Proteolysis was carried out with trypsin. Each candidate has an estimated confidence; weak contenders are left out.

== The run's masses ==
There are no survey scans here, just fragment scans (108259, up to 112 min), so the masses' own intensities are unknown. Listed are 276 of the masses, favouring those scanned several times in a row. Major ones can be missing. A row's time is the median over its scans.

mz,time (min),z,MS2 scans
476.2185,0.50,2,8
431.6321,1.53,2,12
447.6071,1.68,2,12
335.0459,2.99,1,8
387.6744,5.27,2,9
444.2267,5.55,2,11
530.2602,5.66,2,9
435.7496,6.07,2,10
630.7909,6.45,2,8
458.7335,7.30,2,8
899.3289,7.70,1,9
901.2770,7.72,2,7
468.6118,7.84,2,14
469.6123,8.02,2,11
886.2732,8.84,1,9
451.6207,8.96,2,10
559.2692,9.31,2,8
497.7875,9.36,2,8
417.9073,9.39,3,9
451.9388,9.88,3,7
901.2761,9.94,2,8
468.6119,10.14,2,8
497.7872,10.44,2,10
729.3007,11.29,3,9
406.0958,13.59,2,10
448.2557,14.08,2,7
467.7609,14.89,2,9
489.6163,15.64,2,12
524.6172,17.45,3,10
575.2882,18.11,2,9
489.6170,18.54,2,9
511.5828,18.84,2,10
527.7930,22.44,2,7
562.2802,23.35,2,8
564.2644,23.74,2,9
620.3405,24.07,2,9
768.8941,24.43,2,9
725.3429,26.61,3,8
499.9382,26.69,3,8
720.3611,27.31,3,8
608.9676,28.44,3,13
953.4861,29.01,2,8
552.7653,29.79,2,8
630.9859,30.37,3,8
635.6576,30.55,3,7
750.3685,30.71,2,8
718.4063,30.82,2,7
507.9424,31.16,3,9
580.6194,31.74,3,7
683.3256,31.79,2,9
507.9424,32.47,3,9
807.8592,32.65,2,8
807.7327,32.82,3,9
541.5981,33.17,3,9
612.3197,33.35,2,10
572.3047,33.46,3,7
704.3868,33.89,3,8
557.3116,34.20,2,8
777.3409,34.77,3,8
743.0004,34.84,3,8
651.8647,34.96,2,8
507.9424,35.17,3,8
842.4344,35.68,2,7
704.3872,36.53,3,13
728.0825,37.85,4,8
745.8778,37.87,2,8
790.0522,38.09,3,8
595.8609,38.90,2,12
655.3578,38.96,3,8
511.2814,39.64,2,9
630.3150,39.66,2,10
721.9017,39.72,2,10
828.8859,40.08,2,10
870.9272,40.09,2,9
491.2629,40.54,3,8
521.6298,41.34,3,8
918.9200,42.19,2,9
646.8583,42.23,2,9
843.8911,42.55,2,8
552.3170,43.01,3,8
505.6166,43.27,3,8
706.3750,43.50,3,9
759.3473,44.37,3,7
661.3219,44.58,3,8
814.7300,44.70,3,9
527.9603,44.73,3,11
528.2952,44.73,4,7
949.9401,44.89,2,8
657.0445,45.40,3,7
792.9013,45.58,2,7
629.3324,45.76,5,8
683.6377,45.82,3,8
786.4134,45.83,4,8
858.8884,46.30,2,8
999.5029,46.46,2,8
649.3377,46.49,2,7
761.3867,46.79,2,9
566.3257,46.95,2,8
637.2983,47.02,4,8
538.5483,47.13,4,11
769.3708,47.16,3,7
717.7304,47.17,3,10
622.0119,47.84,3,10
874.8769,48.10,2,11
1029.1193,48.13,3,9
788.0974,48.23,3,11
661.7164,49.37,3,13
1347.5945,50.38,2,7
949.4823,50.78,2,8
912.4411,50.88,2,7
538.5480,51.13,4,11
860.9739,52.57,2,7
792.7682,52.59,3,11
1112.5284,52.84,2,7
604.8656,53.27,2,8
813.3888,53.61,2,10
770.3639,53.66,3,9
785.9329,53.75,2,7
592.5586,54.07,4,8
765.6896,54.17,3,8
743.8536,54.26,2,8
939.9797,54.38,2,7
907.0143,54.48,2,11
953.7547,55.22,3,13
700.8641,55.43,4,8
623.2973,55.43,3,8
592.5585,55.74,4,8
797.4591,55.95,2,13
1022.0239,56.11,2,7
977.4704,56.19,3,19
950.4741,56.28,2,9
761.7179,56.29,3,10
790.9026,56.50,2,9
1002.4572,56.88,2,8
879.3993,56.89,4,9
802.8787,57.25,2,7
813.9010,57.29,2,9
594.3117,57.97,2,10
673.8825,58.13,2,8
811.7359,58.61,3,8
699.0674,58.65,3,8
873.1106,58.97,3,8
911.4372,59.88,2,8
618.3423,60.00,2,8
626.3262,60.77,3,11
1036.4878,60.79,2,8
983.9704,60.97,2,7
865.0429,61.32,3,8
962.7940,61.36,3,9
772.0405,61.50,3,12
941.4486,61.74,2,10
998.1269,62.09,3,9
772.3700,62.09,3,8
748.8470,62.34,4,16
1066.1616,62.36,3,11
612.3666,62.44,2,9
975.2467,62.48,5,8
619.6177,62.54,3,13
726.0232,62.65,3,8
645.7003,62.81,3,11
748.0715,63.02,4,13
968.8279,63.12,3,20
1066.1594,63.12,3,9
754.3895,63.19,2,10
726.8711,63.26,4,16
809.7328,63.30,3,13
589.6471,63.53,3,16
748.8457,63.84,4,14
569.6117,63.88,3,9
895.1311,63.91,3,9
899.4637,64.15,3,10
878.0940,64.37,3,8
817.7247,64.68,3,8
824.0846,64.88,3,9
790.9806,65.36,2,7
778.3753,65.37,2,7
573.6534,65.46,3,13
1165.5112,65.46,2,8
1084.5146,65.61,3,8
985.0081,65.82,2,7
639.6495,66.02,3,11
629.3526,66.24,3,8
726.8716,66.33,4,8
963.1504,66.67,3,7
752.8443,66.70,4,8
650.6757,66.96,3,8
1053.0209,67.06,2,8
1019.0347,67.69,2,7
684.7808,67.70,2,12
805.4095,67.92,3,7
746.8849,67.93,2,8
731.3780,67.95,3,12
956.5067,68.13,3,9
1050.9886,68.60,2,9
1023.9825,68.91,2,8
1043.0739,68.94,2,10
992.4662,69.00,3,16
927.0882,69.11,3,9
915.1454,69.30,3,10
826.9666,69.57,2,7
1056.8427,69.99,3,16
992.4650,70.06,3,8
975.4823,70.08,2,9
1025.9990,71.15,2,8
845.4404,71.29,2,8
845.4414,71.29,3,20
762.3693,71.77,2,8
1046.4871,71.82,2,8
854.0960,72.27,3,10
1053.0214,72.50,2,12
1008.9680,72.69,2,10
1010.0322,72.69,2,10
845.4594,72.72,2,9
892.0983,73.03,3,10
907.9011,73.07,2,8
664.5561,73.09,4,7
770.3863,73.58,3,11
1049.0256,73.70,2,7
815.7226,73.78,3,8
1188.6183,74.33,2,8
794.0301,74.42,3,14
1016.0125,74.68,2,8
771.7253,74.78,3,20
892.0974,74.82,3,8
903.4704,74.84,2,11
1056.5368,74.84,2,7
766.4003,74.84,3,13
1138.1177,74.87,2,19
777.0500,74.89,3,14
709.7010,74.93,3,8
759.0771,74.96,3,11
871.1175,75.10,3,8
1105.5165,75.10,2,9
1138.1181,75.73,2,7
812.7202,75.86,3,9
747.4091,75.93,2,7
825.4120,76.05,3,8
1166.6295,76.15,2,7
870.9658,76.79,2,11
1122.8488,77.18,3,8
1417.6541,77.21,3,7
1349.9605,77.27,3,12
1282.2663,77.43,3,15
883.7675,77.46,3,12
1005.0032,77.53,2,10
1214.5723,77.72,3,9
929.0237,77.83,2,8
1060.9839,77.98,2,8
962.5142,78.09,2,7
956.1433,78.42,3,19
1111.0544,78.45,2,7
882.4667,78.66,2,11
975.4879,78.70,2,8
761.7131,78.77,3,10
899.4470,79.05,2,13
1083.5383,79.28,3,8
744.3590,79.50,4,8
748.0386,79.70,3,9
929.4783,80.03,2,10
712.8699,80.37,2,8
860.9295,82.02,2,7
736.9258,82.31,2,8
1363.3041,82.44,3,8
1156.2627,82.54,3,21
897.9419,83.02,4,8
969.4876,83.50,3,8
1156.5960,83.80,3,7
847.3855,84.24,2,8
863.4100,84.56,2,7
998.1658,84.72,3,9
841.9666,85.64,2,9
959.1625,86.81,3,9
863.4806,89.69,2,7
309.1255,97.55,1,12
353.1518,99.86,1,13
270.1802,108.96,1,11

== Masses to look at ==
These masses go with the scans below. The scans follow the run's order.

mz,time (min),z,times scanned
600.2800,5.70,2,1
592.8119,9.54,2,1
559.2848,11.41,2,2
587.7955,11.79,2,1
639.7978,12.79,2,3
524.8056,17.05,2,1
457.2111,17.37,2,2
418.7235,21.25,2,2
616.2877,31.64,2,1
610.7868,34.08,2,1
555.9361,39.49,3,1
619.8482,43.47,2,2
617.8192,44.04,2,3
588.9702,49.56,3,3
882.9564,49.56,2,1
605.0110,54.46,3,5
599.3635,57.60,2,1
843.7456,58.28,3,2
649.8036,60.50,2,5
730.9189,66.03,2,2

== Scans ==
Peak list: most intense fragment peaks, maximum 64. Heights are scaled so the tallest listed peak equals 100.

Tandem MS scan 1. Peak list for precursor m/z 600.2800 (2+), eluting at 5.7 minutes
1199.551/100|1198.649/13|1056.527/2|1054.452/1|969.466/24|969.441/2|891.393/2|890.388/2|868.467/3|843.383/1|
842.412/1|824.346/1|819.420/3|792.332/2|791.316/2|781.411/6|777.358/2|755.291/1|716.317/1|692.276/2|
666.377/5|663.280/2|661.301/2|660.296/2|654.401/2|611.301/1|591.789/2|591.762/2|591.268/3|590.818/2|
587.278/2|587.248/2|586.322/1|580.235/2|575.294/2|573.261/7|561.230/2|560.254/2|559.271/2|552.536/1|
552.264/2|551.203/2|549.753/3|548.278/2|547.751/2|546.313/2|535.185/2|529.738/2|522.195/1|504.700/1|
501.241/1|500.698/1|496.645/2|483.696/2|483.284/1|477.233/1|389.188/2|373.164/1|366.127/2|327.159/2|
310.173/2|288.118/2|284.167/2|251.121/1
Rank 1: TEGMDKEVYK
How sure: almost certain, 99%
Runners-up: n/a
Annotation: b3 at 288.118, y2 at 310.173, y9^2 at 549.753, parent-H2O^2 at 591.268, parent-NH3^2 at 591.762, y5 at 666.377, y6 at 781.411, b7 at 791.316, b8 at 890.388, b8 iso1 at 891.393, y8 at 969.466, parent at 1199.551

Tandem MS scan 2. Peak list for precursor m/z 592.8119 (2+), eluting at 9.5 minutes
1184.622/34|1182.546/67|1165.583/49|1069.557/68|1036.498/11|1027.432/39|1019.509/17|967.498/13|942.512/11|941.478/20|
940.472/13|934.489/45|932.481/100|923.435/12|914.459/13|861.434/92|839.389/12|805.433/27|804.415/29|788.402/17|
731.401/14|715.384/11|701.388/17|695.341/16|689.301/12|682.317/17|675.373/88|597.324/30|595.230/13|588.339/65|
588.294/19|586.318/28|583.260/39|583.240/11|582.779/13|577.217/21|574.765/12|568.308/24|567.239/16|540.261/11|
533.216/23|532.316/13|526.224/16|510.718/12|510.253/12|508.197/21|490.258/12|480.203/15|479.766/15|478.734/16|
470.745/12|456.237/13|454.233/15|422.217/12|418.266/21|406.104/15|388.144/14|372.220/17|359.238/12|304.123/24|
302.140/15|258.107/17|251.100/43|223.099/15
Rank 1: INQQLDTKQP
How sure: about even, 50%
Runners-up: n/a
Annotation: y3 at 372.220, y4-NH3 at 456.237, y8-NH3^2 at 470.745, y5 at 588.294, b5 at 597.324, b6-NH3 at 695.341, y6 at 701.388, y8-NH3 at 940.472, b9 at 1069.557, parent at 1184.622

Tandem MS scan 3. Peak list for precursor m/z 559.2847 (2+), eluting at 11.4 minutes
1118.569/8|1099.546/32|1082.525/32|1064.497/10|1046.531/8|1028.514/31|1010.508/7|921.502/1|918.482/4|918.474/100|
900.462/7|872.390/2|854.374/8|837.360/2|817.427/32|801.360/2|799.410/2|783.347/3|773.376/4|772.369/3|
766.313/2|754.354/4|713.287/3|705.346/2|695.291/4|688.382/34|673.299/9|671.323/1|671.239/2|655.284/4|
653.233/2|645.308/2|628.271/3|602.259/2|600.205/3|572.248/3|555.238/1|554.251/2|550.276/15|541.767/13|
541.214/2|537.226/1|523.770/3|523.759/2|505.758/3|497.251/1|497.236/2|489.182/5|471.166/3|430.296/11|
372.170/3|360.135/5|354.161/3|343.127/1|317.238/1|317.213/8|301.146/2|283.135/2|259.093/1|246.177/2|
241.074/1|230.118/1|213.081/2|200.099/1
Rank 1: AQTEEELAVK
How sure: almost certain, 99%
Runners-up: n/a
Annotation: b2 at 200.099, y2 at 246.177, b3-H2O at 283.135, b3 at 301.146, y3 at 317.213, int(TEE) at 360.135, y4 at 430.296, int(TEEE) at 489.182, y9^2 at 523.770, b5-H2O at 541.214, parent-H2O^2 at 550.276, b6-NH3 at 671.239, y6 at 688.382, b7-H2O at 783.347, y7-H2O at 799.410, b7 at 801.360, y7 at 817.427, b8-H2O at 854.374, b8 at 872.390, y8-H2O at 900.462, y8 at 918.482, y9-H2O at 1028.514, y9 at 1046.531

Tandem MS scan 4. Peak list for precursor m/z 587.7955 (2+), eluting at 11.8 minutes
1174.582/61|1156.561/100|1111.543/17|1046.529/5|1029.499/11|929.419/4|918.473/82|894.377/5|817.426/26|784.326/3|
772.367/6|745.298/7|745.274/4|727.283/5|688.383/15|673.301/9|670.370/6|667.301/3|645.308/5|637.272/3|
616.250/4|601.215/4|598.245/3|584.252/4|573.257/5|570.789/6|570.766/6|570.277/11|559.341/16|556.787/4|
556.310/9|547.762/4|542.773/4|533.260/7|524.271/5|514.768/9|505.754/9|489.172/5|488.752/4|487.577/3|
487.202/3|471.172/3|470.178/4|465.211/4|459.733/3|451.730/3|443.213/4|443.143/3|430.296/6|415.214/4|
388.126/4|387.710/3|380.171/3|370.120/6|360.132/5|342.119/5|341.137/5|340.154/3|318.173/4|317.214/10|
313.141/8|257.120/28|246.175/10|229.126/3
Against scan 3, the neutral mass is about 57.02 Da heavier. Shared peaks include that scan's y2, y3, y4, y6, y7, y8 and y9. Shifted by that mass: scan 3's b2 to 257.120, b8 to 929.419.
Rank 1: [Carbamidomethyl]-AQTEEELAVK
How sure: highly likely, 85%
Runners-up: n/a
Annotation: a2 at 229.126, y2 at 246.175, b2 at 257.120, y3 at 317.214, b3-H2O at 340.154, b3-NH3 at 341.137, y4 at 430.296, int(EELA) at 443.213, y8^2 at 459.733, b4-NH3 at 470.178, b4 at 487.202, y9-H2O^2 at 514.768, y5 at 559.341, b5-H2O at 598.245, b5 at 616.250, y6-H2O at 670.370, y6 at 688.383, b6-H2O at 727.283, b6 at 745.298, y7 at 817.426, y8 at 918.473, b8 at 929.419, y9-NH3 at 1029.499, y9 at 1046.529, parent at 1174.582

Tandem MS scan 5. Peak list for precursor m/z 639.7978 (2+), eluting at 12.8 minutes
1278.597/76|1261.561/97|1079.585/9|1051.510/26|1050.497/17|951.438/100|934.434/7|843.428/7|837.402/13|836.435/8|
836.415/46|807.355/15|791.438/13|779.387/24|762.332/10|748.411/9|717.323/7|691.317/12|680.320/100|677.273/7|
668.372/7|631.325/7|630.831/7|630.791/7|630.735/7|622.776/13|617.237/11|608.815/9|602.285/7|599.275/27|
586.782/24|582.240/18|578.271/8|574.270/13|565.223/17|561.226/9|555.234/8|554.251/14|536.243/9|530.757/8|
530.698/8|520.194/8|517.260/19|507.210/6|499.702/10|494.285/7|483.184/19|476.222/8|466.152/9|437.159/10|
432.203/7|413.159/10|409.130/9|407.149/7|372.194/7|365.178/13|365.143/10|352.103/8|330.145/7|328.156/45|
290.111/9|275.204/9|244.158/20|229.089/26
Rank 1: no peptide assigned

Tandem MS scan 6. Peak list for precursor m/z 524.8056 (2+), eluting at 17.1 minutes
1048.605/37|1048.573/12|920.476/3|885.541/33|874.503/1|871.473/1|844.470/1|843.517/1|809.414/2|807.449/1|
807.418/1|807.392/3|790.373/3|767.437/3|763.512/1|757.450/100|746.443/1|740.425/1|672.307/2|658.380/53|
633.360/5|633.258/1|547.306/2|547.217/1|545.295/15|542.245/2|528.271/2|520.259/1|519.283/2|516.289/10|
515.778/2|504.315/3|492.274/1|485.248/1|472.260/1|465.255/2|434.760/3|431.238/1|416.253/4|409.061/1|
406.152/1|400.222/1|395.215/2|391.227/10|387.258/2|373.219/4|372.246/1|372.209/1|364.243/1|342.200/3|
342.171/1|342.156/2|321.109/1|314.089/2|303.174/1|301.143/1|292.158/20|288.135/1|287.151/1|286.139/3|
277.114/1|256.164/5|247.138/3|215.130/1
Rank 1: YKVLEIQR
How sure: almost certain, 99%
Runners-up: n/a
Annotation: b2 at 292.158, y2 at 303.174, int(VLE) at 342.200, b3-H2O at 373.219, b3 at 391.227, y3 at 416.253, y7-NH3^2 at 434.760, b4 at 504.315, parent-NH3^2 at 516.289, y4-NH3 at 528.271, y4 at 545.295, b5 at 633.360, y5 at 658.380, y6-NH3 at 740.425, b6 at 746.443, y6 at 757.450, b7 at 874.503, y7 at 885.541, parent at 1048.605

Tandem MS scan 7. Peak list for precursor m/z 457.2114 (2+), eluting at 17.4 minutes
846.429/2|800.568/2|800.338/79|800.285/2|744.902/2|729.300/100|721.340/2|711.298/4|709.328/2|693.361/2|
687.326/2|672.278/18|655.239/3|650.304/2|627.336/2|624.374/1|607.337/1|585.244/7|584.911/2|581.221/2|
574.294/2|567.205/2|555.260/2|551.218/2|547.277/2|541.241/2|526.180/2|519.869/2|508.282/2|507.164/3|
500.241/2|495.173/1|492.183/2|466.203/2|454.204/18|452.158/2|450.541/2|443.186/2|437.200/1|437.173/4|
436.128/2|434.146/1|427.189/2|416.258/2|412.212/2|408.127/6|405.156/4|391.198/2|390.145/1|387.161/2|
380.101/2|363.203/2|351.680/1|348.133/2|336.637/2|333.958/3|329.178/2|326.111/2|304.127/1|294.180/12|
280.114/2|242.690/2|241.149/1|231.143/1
Rank 1: LAGSMC[Carbamidomethyl]FK
How sure: about even, 50%
Runners-up: IAGSMC[Carbamidomethyl]FK [about even, 50%]
These differ only by I and L, which have the same mass.
Annotation (first sequence): y2 at 294.180, b4 at 329.178, y5^2 at 336.637, int(GSMC[Carbamidomethyl]) at 436.128, y3-NH3 at 437.173, y3 at 454.204, y4 at 585.244, y5-NH3 at 655.239, y5 at 672.278, y6-H2O at 711.298, y6 at 729.300, y7 at 800.338

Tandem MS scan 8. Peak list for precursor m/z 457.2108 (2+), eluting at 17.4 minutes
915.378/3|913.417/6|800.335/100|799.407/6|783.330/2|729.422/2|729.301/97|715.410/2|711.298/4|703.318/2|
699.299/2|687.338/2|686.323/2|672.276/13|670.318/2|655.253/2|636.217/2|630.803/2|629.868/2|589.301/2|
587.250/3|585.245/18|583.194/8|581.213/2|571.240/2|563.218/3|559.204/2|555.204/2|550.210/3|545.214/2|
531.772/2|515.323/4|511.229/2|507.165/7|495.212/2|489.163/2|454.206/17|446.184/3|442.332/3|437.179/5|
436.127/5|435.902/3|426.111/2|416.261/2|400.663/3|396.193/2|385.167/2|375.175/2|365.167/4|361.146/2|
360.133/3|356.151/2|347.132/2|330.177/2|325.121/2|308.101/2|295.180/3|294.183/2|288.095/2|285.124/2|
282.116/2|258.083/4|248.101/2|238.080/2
Rank 1: LAGSMC[Carbamidomethyl]FK
How sure: about even, 50%
Runners-up: IAGSMC[Carbamidomethyl]FK [about even, 50%]
These differ only by I and L, which have the same mass.
Annotation (first sequence): int(C[Carbamidomethyl]F) at 308.101, int(AGSM) at 347.132, y6-H2O^2 at 356.151, int(GSMC[Carbamidomethyl]) at 436.127, y3-NH3 at 437.179, y3 at 454.206, y4 at 585.245, y5-NH3 at 655.253, y5 at 672.276, y6 at 729.301, y7 at 800.335, parent at 913.417

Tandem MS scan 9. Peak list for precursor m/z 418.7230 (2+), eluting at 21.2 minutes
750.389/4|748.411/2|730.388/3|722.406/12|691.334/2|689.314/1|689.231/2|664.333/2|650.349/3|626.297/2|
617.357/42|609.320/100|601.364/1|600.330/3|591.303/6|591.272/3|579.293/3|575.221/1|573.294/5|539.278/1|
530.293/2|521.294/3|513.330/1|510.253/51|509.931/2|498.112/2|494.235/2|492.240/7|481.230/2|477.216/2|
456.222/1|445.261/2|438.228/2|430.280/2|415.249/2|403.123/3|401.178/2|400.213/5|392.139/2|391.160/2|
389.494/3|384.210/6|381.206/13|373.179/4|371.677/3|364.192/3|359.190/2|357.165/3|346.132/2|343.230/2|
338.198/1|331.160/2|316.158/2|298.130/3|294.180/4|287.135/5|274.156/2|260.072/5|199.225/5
Rank 1: GGLVESFK
How sure: highly likely, 90%
Runners-up: n/a
Annotation: y2 at 294.180, y3 at 381.206, b5-H2O at 438.228, y4-H2O at 492.240, y4 at 510.253, y5-H2O at 591.303, y5 at 609.320, y6 at 722.406

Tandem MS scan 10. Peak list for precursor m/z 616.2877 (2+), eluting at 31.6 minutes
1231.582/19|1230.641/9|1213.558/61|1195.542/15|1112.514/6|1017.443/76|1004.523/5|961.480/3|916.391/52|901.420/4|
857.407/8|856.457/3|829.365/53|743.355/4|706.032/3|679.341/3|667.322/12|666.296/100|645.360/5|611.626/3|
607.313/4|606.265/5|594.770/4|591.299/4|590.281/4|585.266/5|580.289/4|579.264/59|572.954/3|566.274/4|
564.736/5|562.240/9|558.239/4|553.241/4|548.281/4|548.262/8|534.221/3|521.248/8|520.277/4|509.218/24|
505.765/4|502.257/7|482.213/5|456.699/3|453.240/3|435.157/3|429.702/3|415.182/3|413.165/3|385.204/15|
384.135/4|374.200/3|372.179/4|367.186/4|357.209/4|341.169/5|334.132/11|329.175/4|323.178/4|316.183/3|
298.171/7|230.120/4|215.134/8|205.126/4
Rank 1: TLTSYSPC[Carbamidomethyl]FR
How sure: almost certain, 99%
Runners-up: n/a
Annotation: b2 at 215.134, b3-H2O at 298.171, b3 at 316.183, b4-H2O at 385.204, y6^2 at 415.182, y3 at 482.213, y8^2 at 509.218, b5-H2O at 548.262, y4-NH3 at 562.240, b5 at 566.274, y4 at 579.264, y5 at 666.296, y6 at 829.365, y7 at 916.391, y8 at 1017.443, y9-H2O at 1112.514

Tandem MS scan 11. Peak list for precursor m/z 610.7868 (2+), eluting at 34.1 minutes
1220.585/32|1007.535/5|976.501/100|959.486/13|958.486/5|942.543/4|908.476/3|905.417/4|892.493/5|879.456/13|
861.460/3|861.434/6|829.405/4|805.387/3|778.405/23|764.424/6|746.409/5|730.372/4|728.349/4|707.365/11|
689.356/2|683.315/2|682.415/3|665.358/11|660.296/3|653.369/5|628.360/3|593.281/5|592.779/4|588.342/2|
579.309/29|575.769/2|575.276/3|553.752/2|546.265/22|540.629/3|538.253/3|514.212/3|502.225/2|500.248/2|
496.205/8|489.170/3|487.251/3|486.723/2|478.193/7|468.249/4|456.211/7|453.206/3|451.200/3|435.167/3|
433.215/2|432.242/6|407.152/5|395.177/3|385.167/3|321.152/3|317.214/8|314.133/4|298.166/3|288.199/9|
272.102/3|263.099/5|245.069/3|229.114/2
Rank 1: EDPTAQFDGLK
How sure: almost certain, 99%
Runners-up: n/a
Annotation: int(FD) at 263.099, a3 at 314.133, y3 at 317.214, int(DPTA) at 385.167, y4 at 432.242, b5-H2O at 496.205, b5 at 514.212, y10^2 at 546.265, y5 at 579.309, int(PTAQFD) at 660.296, y6-H2O at 689.356, y6 at 707.365, y7 at 778.405, y8-H2O at 861.434, y8 at 879.456, y9-H2O at 958.486, y9-NH3 at 959.486, y9 at 976.501

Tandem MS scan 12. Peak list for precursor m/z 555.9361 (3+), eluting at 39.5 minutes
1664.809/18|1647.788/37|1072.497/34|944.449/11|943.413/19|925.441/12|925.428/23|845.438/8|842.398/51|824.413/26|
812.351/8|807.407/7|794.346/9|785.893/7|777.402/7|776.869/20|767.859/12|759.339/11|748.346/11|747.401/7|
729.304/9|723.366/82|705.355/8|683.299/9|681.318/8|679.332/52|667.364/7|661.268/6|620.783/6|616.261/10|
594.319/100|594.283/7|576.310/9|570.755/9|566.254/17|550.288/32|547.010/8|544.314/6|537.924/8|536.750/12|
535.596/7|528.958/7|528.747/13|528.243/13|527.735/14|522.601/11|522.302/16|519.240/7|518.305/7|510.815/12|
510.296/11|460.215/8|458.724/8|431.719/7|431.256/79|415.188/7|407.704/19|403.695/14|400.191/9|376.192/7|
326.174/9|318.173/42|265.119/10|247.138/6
Rank 1: LGLHEEYTEYLGNK
How sure: almost certain, 99%
Runners-up: n/a
Annotation: y3 at 318.173, y7-H2O^2 at 403.695, y4 at 431.256, a5 at 522.302, b9-H2O^2 at 527.735, b9^2 at 536.750, b5 at 550.288, y5 at 594.319, b6 at 679.332, y11-NH3^2 at 683.299, y6-H2O at 705.355, y6 at 723.366, y12^2 at 748.346, y13-H2O^2 at 767.859, y13^2 at 776.869, y7 at 824.413, b7 at 842.398, b8-H2O at 925.441, b9 at 1072.497

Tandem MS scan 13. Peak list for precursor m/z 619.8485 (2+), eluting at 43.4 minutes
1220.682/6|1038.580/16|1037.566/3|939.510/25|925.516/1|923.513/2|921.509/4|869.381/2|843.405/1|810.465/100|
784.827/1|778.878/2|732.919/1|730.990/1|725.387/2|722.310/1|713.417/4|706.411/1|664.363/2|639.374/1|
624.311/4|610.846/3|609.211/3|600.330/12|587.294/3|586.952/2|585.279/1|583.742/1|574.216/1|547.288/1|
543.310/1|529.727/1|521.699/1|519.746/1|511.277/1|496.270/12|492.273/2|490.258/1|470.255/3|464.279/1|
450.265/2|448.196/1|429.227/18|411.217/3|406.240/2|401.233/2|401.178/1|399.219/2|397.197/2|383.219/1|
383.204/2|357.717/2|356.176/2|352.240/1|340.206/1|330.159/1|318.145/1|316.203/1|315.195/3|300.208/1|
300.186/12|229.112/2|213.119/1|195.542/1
Rank 1: TVVEPLGLDPAK
How sure: almost certain, 99%
Runners-up: n/a
Annotation: b3 at 300.186, y3 at 315.195, int(LGLD) at 399.219, a4 at 401.233, b4-H2O at 411.217, b4 at 429.227, y9^2 at 470.255, int(PLGLD) at 496.270, y10-NH3^2 at 511.277, y5 at 543.310, y6 at 600.330, parent-H2O^2 at 610.846, b6 at 639.374, y7 at 713.417, y8 at 810.465, y9-H2O at 921.509, y9 at 939.510, y10 at 1038.580

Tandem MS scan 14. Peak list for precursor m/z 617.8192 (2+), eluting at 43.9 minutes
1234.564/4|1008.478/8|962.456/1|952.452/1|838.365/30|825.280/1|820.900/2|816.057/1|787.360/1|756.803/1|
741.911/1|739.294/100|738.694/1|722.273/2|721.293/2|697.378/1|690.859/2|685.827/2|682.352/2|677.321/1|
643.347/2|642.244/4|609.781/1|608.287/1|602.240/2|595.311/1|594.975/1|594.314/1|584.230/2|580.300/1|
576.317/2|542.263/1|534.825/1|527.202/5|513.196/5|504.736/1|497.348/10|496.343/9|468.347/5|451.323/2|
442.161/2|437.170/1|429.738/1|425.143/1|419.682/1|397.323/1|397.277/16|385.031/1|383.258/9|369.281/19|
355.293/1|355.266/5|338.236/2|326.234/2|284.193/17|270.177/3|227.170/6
Rank 1: LLGIVPEANDGH
How sure: almost certain, 99%
Runners-up: n/a
Annotation: b2 at 227.170, int(GIV) at 270.177, b3 at 284.193, a4 at 369.281, b4 at 397.277, y8^2 at 419.682, y4-NH3 at 425.143, y4 at 442.161, a5 at 468.347, b5 at 496.343, y10^2 at 504.736, y5 at 513.196, int(PEAND) at 527.202, y6 at 642.244, y7-H2O at 721.293, y7-NH3 at 722.273, y7 at 739.294, y8 at 838.365, y10 at 1008.478

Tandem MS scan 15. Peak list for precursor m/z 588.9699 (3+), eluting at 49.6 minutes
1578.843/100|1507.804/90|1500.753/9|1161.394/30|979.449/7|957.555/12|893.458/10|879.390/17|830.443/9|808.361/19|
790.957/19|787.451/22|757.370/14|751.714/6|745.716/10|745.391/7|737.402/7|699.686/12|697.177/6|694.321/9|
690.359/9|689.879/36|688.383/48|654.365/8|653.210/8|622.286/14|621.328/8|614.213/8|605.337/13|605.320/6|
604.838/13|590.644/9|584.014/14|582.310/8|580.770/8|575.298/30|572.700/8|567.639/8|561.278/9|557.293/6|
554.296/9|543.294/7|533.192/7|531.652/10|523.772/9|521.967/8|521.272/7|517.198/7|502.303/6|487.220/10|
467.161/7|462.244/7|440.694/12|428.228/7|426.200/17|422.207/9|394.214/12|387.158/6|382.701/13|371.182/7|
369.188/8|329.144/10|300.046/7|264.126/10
Rank 1: DAAEAVHNAVVLEEVAK
How sure: almost certain, 99%
Runners-up: n/a
Annotation: y5-H2O at 557.293, y5 at 575.298, y11^2 at 604.838, y11^2 iso1 at 605.337, y12^2 at 654.365, y6 at 688.383, y13^2 at 689.879, b7 at 694.321, y14-H2O^2 at 745.391, y7 at 787.451, b8 at 808.361, b9 at 879.390, y9 at 957.555, y14 at 1507.804, y15 at 1578.843

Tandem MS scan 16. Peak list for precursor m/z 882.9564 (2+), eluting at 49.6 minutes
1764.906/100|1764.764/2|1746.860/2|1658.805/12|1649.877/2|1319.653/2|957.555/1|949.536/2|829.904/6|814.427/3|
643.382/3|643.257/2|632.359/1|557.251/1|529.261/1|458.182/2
Rank 1: DAAEAVHNAVVLEEVAK
How sure: highly likely, 90%
Runners-up: n/a
Annotation: b5 at 458.182, a6 at 529.261, b6 at 557.251, y9 at 957.555, b13 at 1319.653, y16 at 1649.877, parent at 1764.906

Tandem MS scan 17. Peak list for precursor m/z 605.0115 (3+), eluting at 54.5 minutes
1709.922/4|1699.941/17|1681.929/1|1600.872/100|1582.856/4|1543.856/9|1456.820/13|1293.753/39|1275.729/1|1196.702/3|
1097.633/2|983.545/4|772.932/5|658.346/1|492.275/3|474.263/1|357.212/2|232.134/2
Rank 1: LVGSYPVIGIRPTIDGR
How sure: almost certain, 99%
Runners-up: n/a
Annotation: b4 at 357.212, y6 at 658.346, y10 at 1097.633, y11 at 1196.702, y12-H2O at 1275.729, y12 at 1293.753, y13 at 1456.820, y14 at 1543.856, y15-H2O at 1582.856, y15 at 1600.872, y16-H2O at 1681.929, y16 at 1699.941

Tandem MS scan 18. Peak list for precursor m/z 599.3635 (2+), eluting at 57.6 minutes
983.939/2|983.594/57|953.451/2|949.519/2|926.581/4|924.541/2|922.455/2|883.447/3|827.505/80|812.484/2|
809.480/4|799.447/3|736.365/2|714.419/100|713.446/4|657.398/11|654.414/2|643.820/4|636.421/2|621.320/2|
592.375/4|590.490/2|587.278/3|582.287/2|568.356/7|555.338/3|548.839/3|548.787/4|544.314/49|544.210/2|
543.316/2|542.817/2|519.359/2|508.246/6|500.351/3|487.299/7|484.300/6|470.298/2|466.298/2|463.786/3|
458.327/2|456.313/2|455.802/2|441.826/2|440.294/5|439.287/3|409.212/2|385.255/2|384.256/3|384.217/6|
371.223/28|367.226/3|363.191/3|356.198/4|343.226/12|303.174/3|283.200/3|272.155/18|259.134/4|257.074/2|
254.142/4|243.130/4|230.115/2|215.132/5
Rank 1: TLGVIGLGAIGAR
How sure: almost certain, 99%
Runners-up: n/a
Annotation: b3 at 272.155, y3 at 303.174, b4 at 371.223, a5 at 456.313, y10^2 at 463.786, b5-H2O at 466.298, b5 at 484.300, y5 at 487.299, y6 at 544.314, y12^2 at 548.839, b7 at 654.414, y7 at 657.398, y8 at 714.419, y9 at 827.505, y10 at 926.581, y11 at 983.594

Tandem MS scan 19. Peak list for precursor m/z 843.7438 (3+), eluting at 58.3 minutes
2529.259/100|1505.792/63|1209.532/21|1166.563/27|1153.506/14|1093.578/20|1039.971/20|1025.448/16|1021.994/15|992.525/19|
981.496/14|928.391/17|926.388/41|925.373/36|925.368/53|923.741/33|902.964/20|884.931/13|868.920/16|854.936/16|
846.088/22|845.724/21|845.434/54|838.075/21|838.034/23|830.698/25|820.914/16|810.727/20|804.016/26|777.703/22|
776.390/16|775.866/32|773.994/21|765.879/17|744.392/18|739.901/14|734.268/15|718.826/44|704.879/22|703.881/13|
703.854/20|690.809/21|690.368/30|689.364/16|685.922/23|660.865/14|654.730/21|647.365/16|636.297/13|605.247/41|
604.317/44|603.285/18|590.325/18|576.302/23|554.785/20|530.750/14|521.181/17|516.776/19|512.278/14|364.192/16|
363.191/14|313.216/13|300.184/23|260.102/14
Rank 1: VVTVEEHSVIGGLGGAVC[Carbamidomethyl]EC[Carbamidomethyl]LSEK
How sure: highly likely, 90%
Runners-up: n/a
Annotation: y3 at 363.191, b12^2 at 604.317, y5 at 636.297, b13^2 at 660.865, b14^2 at 689.364, y14^2 at 718.826, b16-H2O^2 at 744.392, b7-H2O at 776.390, y22^3 at 777.703, y23^3 at 810.727, parent-NH3^3 at 838.075, y7 at 925.373, b10 at 1093.578, y11 at 1209.532, b16 at 1505.792

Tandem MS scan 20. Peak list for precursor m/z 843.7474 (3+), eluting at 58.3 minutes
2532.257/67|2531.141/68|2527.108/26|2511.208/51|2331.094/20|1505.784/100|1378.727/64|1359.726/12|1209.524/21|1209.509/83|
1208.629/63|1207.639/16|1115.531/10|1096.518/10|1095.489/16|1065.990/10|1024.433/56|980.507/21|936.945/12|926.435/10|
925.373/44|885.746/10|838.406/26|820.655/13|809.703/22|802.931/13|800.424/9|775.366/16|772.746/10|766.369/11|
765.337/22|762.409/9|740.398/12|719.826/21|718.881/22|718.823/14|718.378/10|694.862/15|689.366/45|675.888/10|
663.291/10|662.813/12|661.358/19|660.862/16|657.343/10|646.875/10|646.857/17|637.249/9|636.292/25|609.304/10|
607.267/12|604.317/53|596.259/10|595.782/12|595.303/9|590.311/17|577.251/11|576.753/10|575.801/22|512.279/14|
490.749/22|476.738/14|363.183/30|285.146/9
Same precursor as scan 19 and at about the same time. Recurring here: that scan's b13^2, b14^2, b16, y3, y5, y7, y11 and y14^2.
Rank 1: VVTVEEHSVIGGLGGAVC[Carbamidomethyl]EC[Carbamidomethyl]LSEK
How sure: almost certain, 99%
Runners-up: n/a
Annotation: y3 at 363.183, b9^2 at 490.749, b11^2 at 575.801, y10^2 at 576.753, y10^2 iso1 at 577.251, b12-H2O^2 at 595.303, y11-H2O^2 at 596.259, b12^2 at 604.317, y5 at 636.292, b6 at 657.343, b13^2 at 660.862, b13^2 iso1 at 661.358, b14^2 at 689.366, y14^2 at 718.823, y6 at 765.337, y15-H2O^2 at 766.369, y15^2 at 775.366, b17^2 at 802.931, y7 at 925.373, y18^2 at 936.945, b9 at 980.507, y8 at 1024.433, y20^2 at 1065.990, y9 at 1095.489, y21^2 at 1115.531, b12 at 1207.639, y11 at 1209.524, b14-H2O at 1359.726, b16 at 1505.784, y22 at 2331.094

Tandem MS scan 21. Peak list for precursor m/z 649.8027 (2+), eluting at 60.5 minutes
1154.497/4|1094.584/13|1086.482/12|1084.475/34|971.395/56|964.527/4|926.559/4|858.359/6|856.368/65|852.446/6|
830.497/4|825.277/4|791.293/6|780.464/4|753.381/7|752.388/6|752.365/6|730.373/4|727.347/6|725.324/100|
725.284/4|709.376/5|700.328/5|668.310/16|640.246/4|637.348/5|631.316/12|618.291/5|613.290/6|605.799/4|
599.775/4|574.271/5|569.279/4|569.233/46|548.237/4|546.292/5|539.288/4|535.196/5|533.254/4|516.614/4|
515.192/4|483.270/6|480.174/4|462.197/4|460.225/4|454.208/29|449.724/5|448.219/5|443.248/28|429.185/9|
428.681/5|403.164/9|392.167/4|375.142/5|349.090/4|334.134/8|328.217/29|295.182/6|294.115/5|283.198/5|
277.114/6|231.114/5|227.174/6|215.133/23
Rank 1: TLLDMGVDC[Carbamidomethyl]FK
How sure: almost certain, 99%
Runners-up: n/a
Annotation: int(LL) at 227.174, b3 at 328.217, int(DMGV) at 403.164, y7^2 at 428.681, b4 at 443.248, y3 at 454.208, y4 at 569.233, b6-H2O at 613.290, b6 at 631.316, y5 at 668.310, y6 at 725.324, b7 at 730.373, y7 at 856.368, y8 at 971.395, y9 at 1084.475

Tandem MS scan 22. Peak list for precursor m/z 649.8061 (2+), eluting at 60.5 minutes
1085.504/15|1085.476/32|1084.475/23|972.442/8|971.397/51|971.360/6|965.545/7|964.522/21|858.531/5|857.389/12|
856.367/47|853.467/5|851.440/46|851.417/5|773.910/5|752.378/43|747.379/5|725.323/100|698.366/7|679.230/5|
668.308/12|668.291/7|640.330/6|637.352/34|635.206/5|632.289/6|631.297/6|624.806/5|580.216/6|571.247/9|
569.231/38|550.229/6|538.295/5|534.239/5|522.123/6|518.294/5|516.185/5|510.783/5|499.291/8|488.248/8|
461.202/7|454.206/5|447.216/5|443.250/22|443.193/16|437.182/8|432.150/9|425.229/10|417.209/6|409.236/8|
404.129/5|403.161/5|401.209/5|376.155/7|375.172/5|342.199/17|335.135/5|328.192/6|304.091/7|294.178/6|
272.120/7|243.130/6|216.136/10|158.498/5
Same precursor as scan 21 and at about the same time. The peaks in common include that scan's b4, y3, y4, y5, y6, y7, y8 and y9.
Rank 1: TLLDMGVDC[Carbamidomethyl]FK
How sure: almost certain, 99%
Runners-up: n/a
Annotation: int(GVD) at 272.120, y2 at 294.178, int(LLD) at 342.199, int(DMGV) at 403.161, int(GVDC[Carbamidomethyl]) at 432.150, y3-NH3 at 437.182, b4 at 443.250, y3 at 454.206, y9-NH3^2 at 534.239, y4 at 569.231, y5 at 668.308, y6 at 725.323, y7 at 856.367, y8 at 971.397, y9 at 1084.475, y9 iso1 at 1085.476

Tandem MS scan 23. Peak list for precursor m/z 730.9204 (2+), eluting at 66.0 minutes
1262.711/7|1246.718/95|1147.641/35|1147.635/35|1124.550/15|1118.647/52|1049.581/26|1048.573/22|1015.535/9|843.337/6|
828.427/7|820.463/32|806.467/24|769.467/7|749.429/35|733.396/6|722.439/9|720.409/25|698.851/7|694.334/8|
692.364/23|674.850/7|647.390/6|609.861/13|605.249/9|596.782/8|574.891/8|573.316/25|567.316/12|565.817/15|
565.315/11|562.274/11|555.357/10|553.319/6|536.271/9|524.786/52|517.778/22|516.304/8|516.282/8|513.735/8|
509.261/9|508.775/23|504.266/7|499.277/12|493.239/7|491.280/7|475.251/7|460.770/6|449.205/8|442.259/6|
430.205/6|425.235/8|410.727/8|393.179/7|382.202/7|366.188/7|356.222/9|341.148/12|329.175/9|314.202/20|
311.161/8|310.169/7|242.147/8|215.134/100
Rank 1: not identified

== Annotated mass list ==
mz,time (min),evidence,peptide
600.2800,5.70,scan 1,TEGMDKEVYK
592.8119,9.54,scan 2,INQQLDTKQP (only a guess)
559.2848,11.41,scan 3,AQTEEELAVK
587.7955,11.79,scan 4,[Carbamidomethyl]-AQTEEELAVK
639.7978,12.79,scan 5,unknown
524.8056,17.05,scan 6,YKVLEIQR
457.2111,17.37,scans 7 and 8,LAGSMC[Carbamidomethyl]FK (I or L uncertain)
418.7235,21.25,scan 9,GGLVESFK
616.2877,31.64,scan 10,TLTSYSPC[Carbamidomethyl]FR
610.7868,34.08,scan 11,EDPTAQFDGLK
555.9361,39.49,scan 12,LGLHEEYTEYLGNK
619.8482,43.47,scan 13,TVVEPLGLDPAK
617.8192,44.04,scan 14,LLGIVPEANDGH
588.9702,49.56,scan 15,DAAEAVHNAVVLEEVAK
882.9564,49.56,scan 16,DAAEAVHNAVVLEEVAK
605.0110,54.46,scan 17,LVGSYPVIGIRPTIDGR
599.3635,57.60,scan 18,TLGVIGLGAIGAR
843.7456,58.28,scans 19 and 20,VVTVEEHSVIGGLGGAVC[Carbamidomethyl]EC[Carbamidomethyl]LSEK
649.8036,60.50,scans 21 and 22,TLLDMGVDC[Carbamidomethyl]FK
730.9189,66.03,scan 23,unknown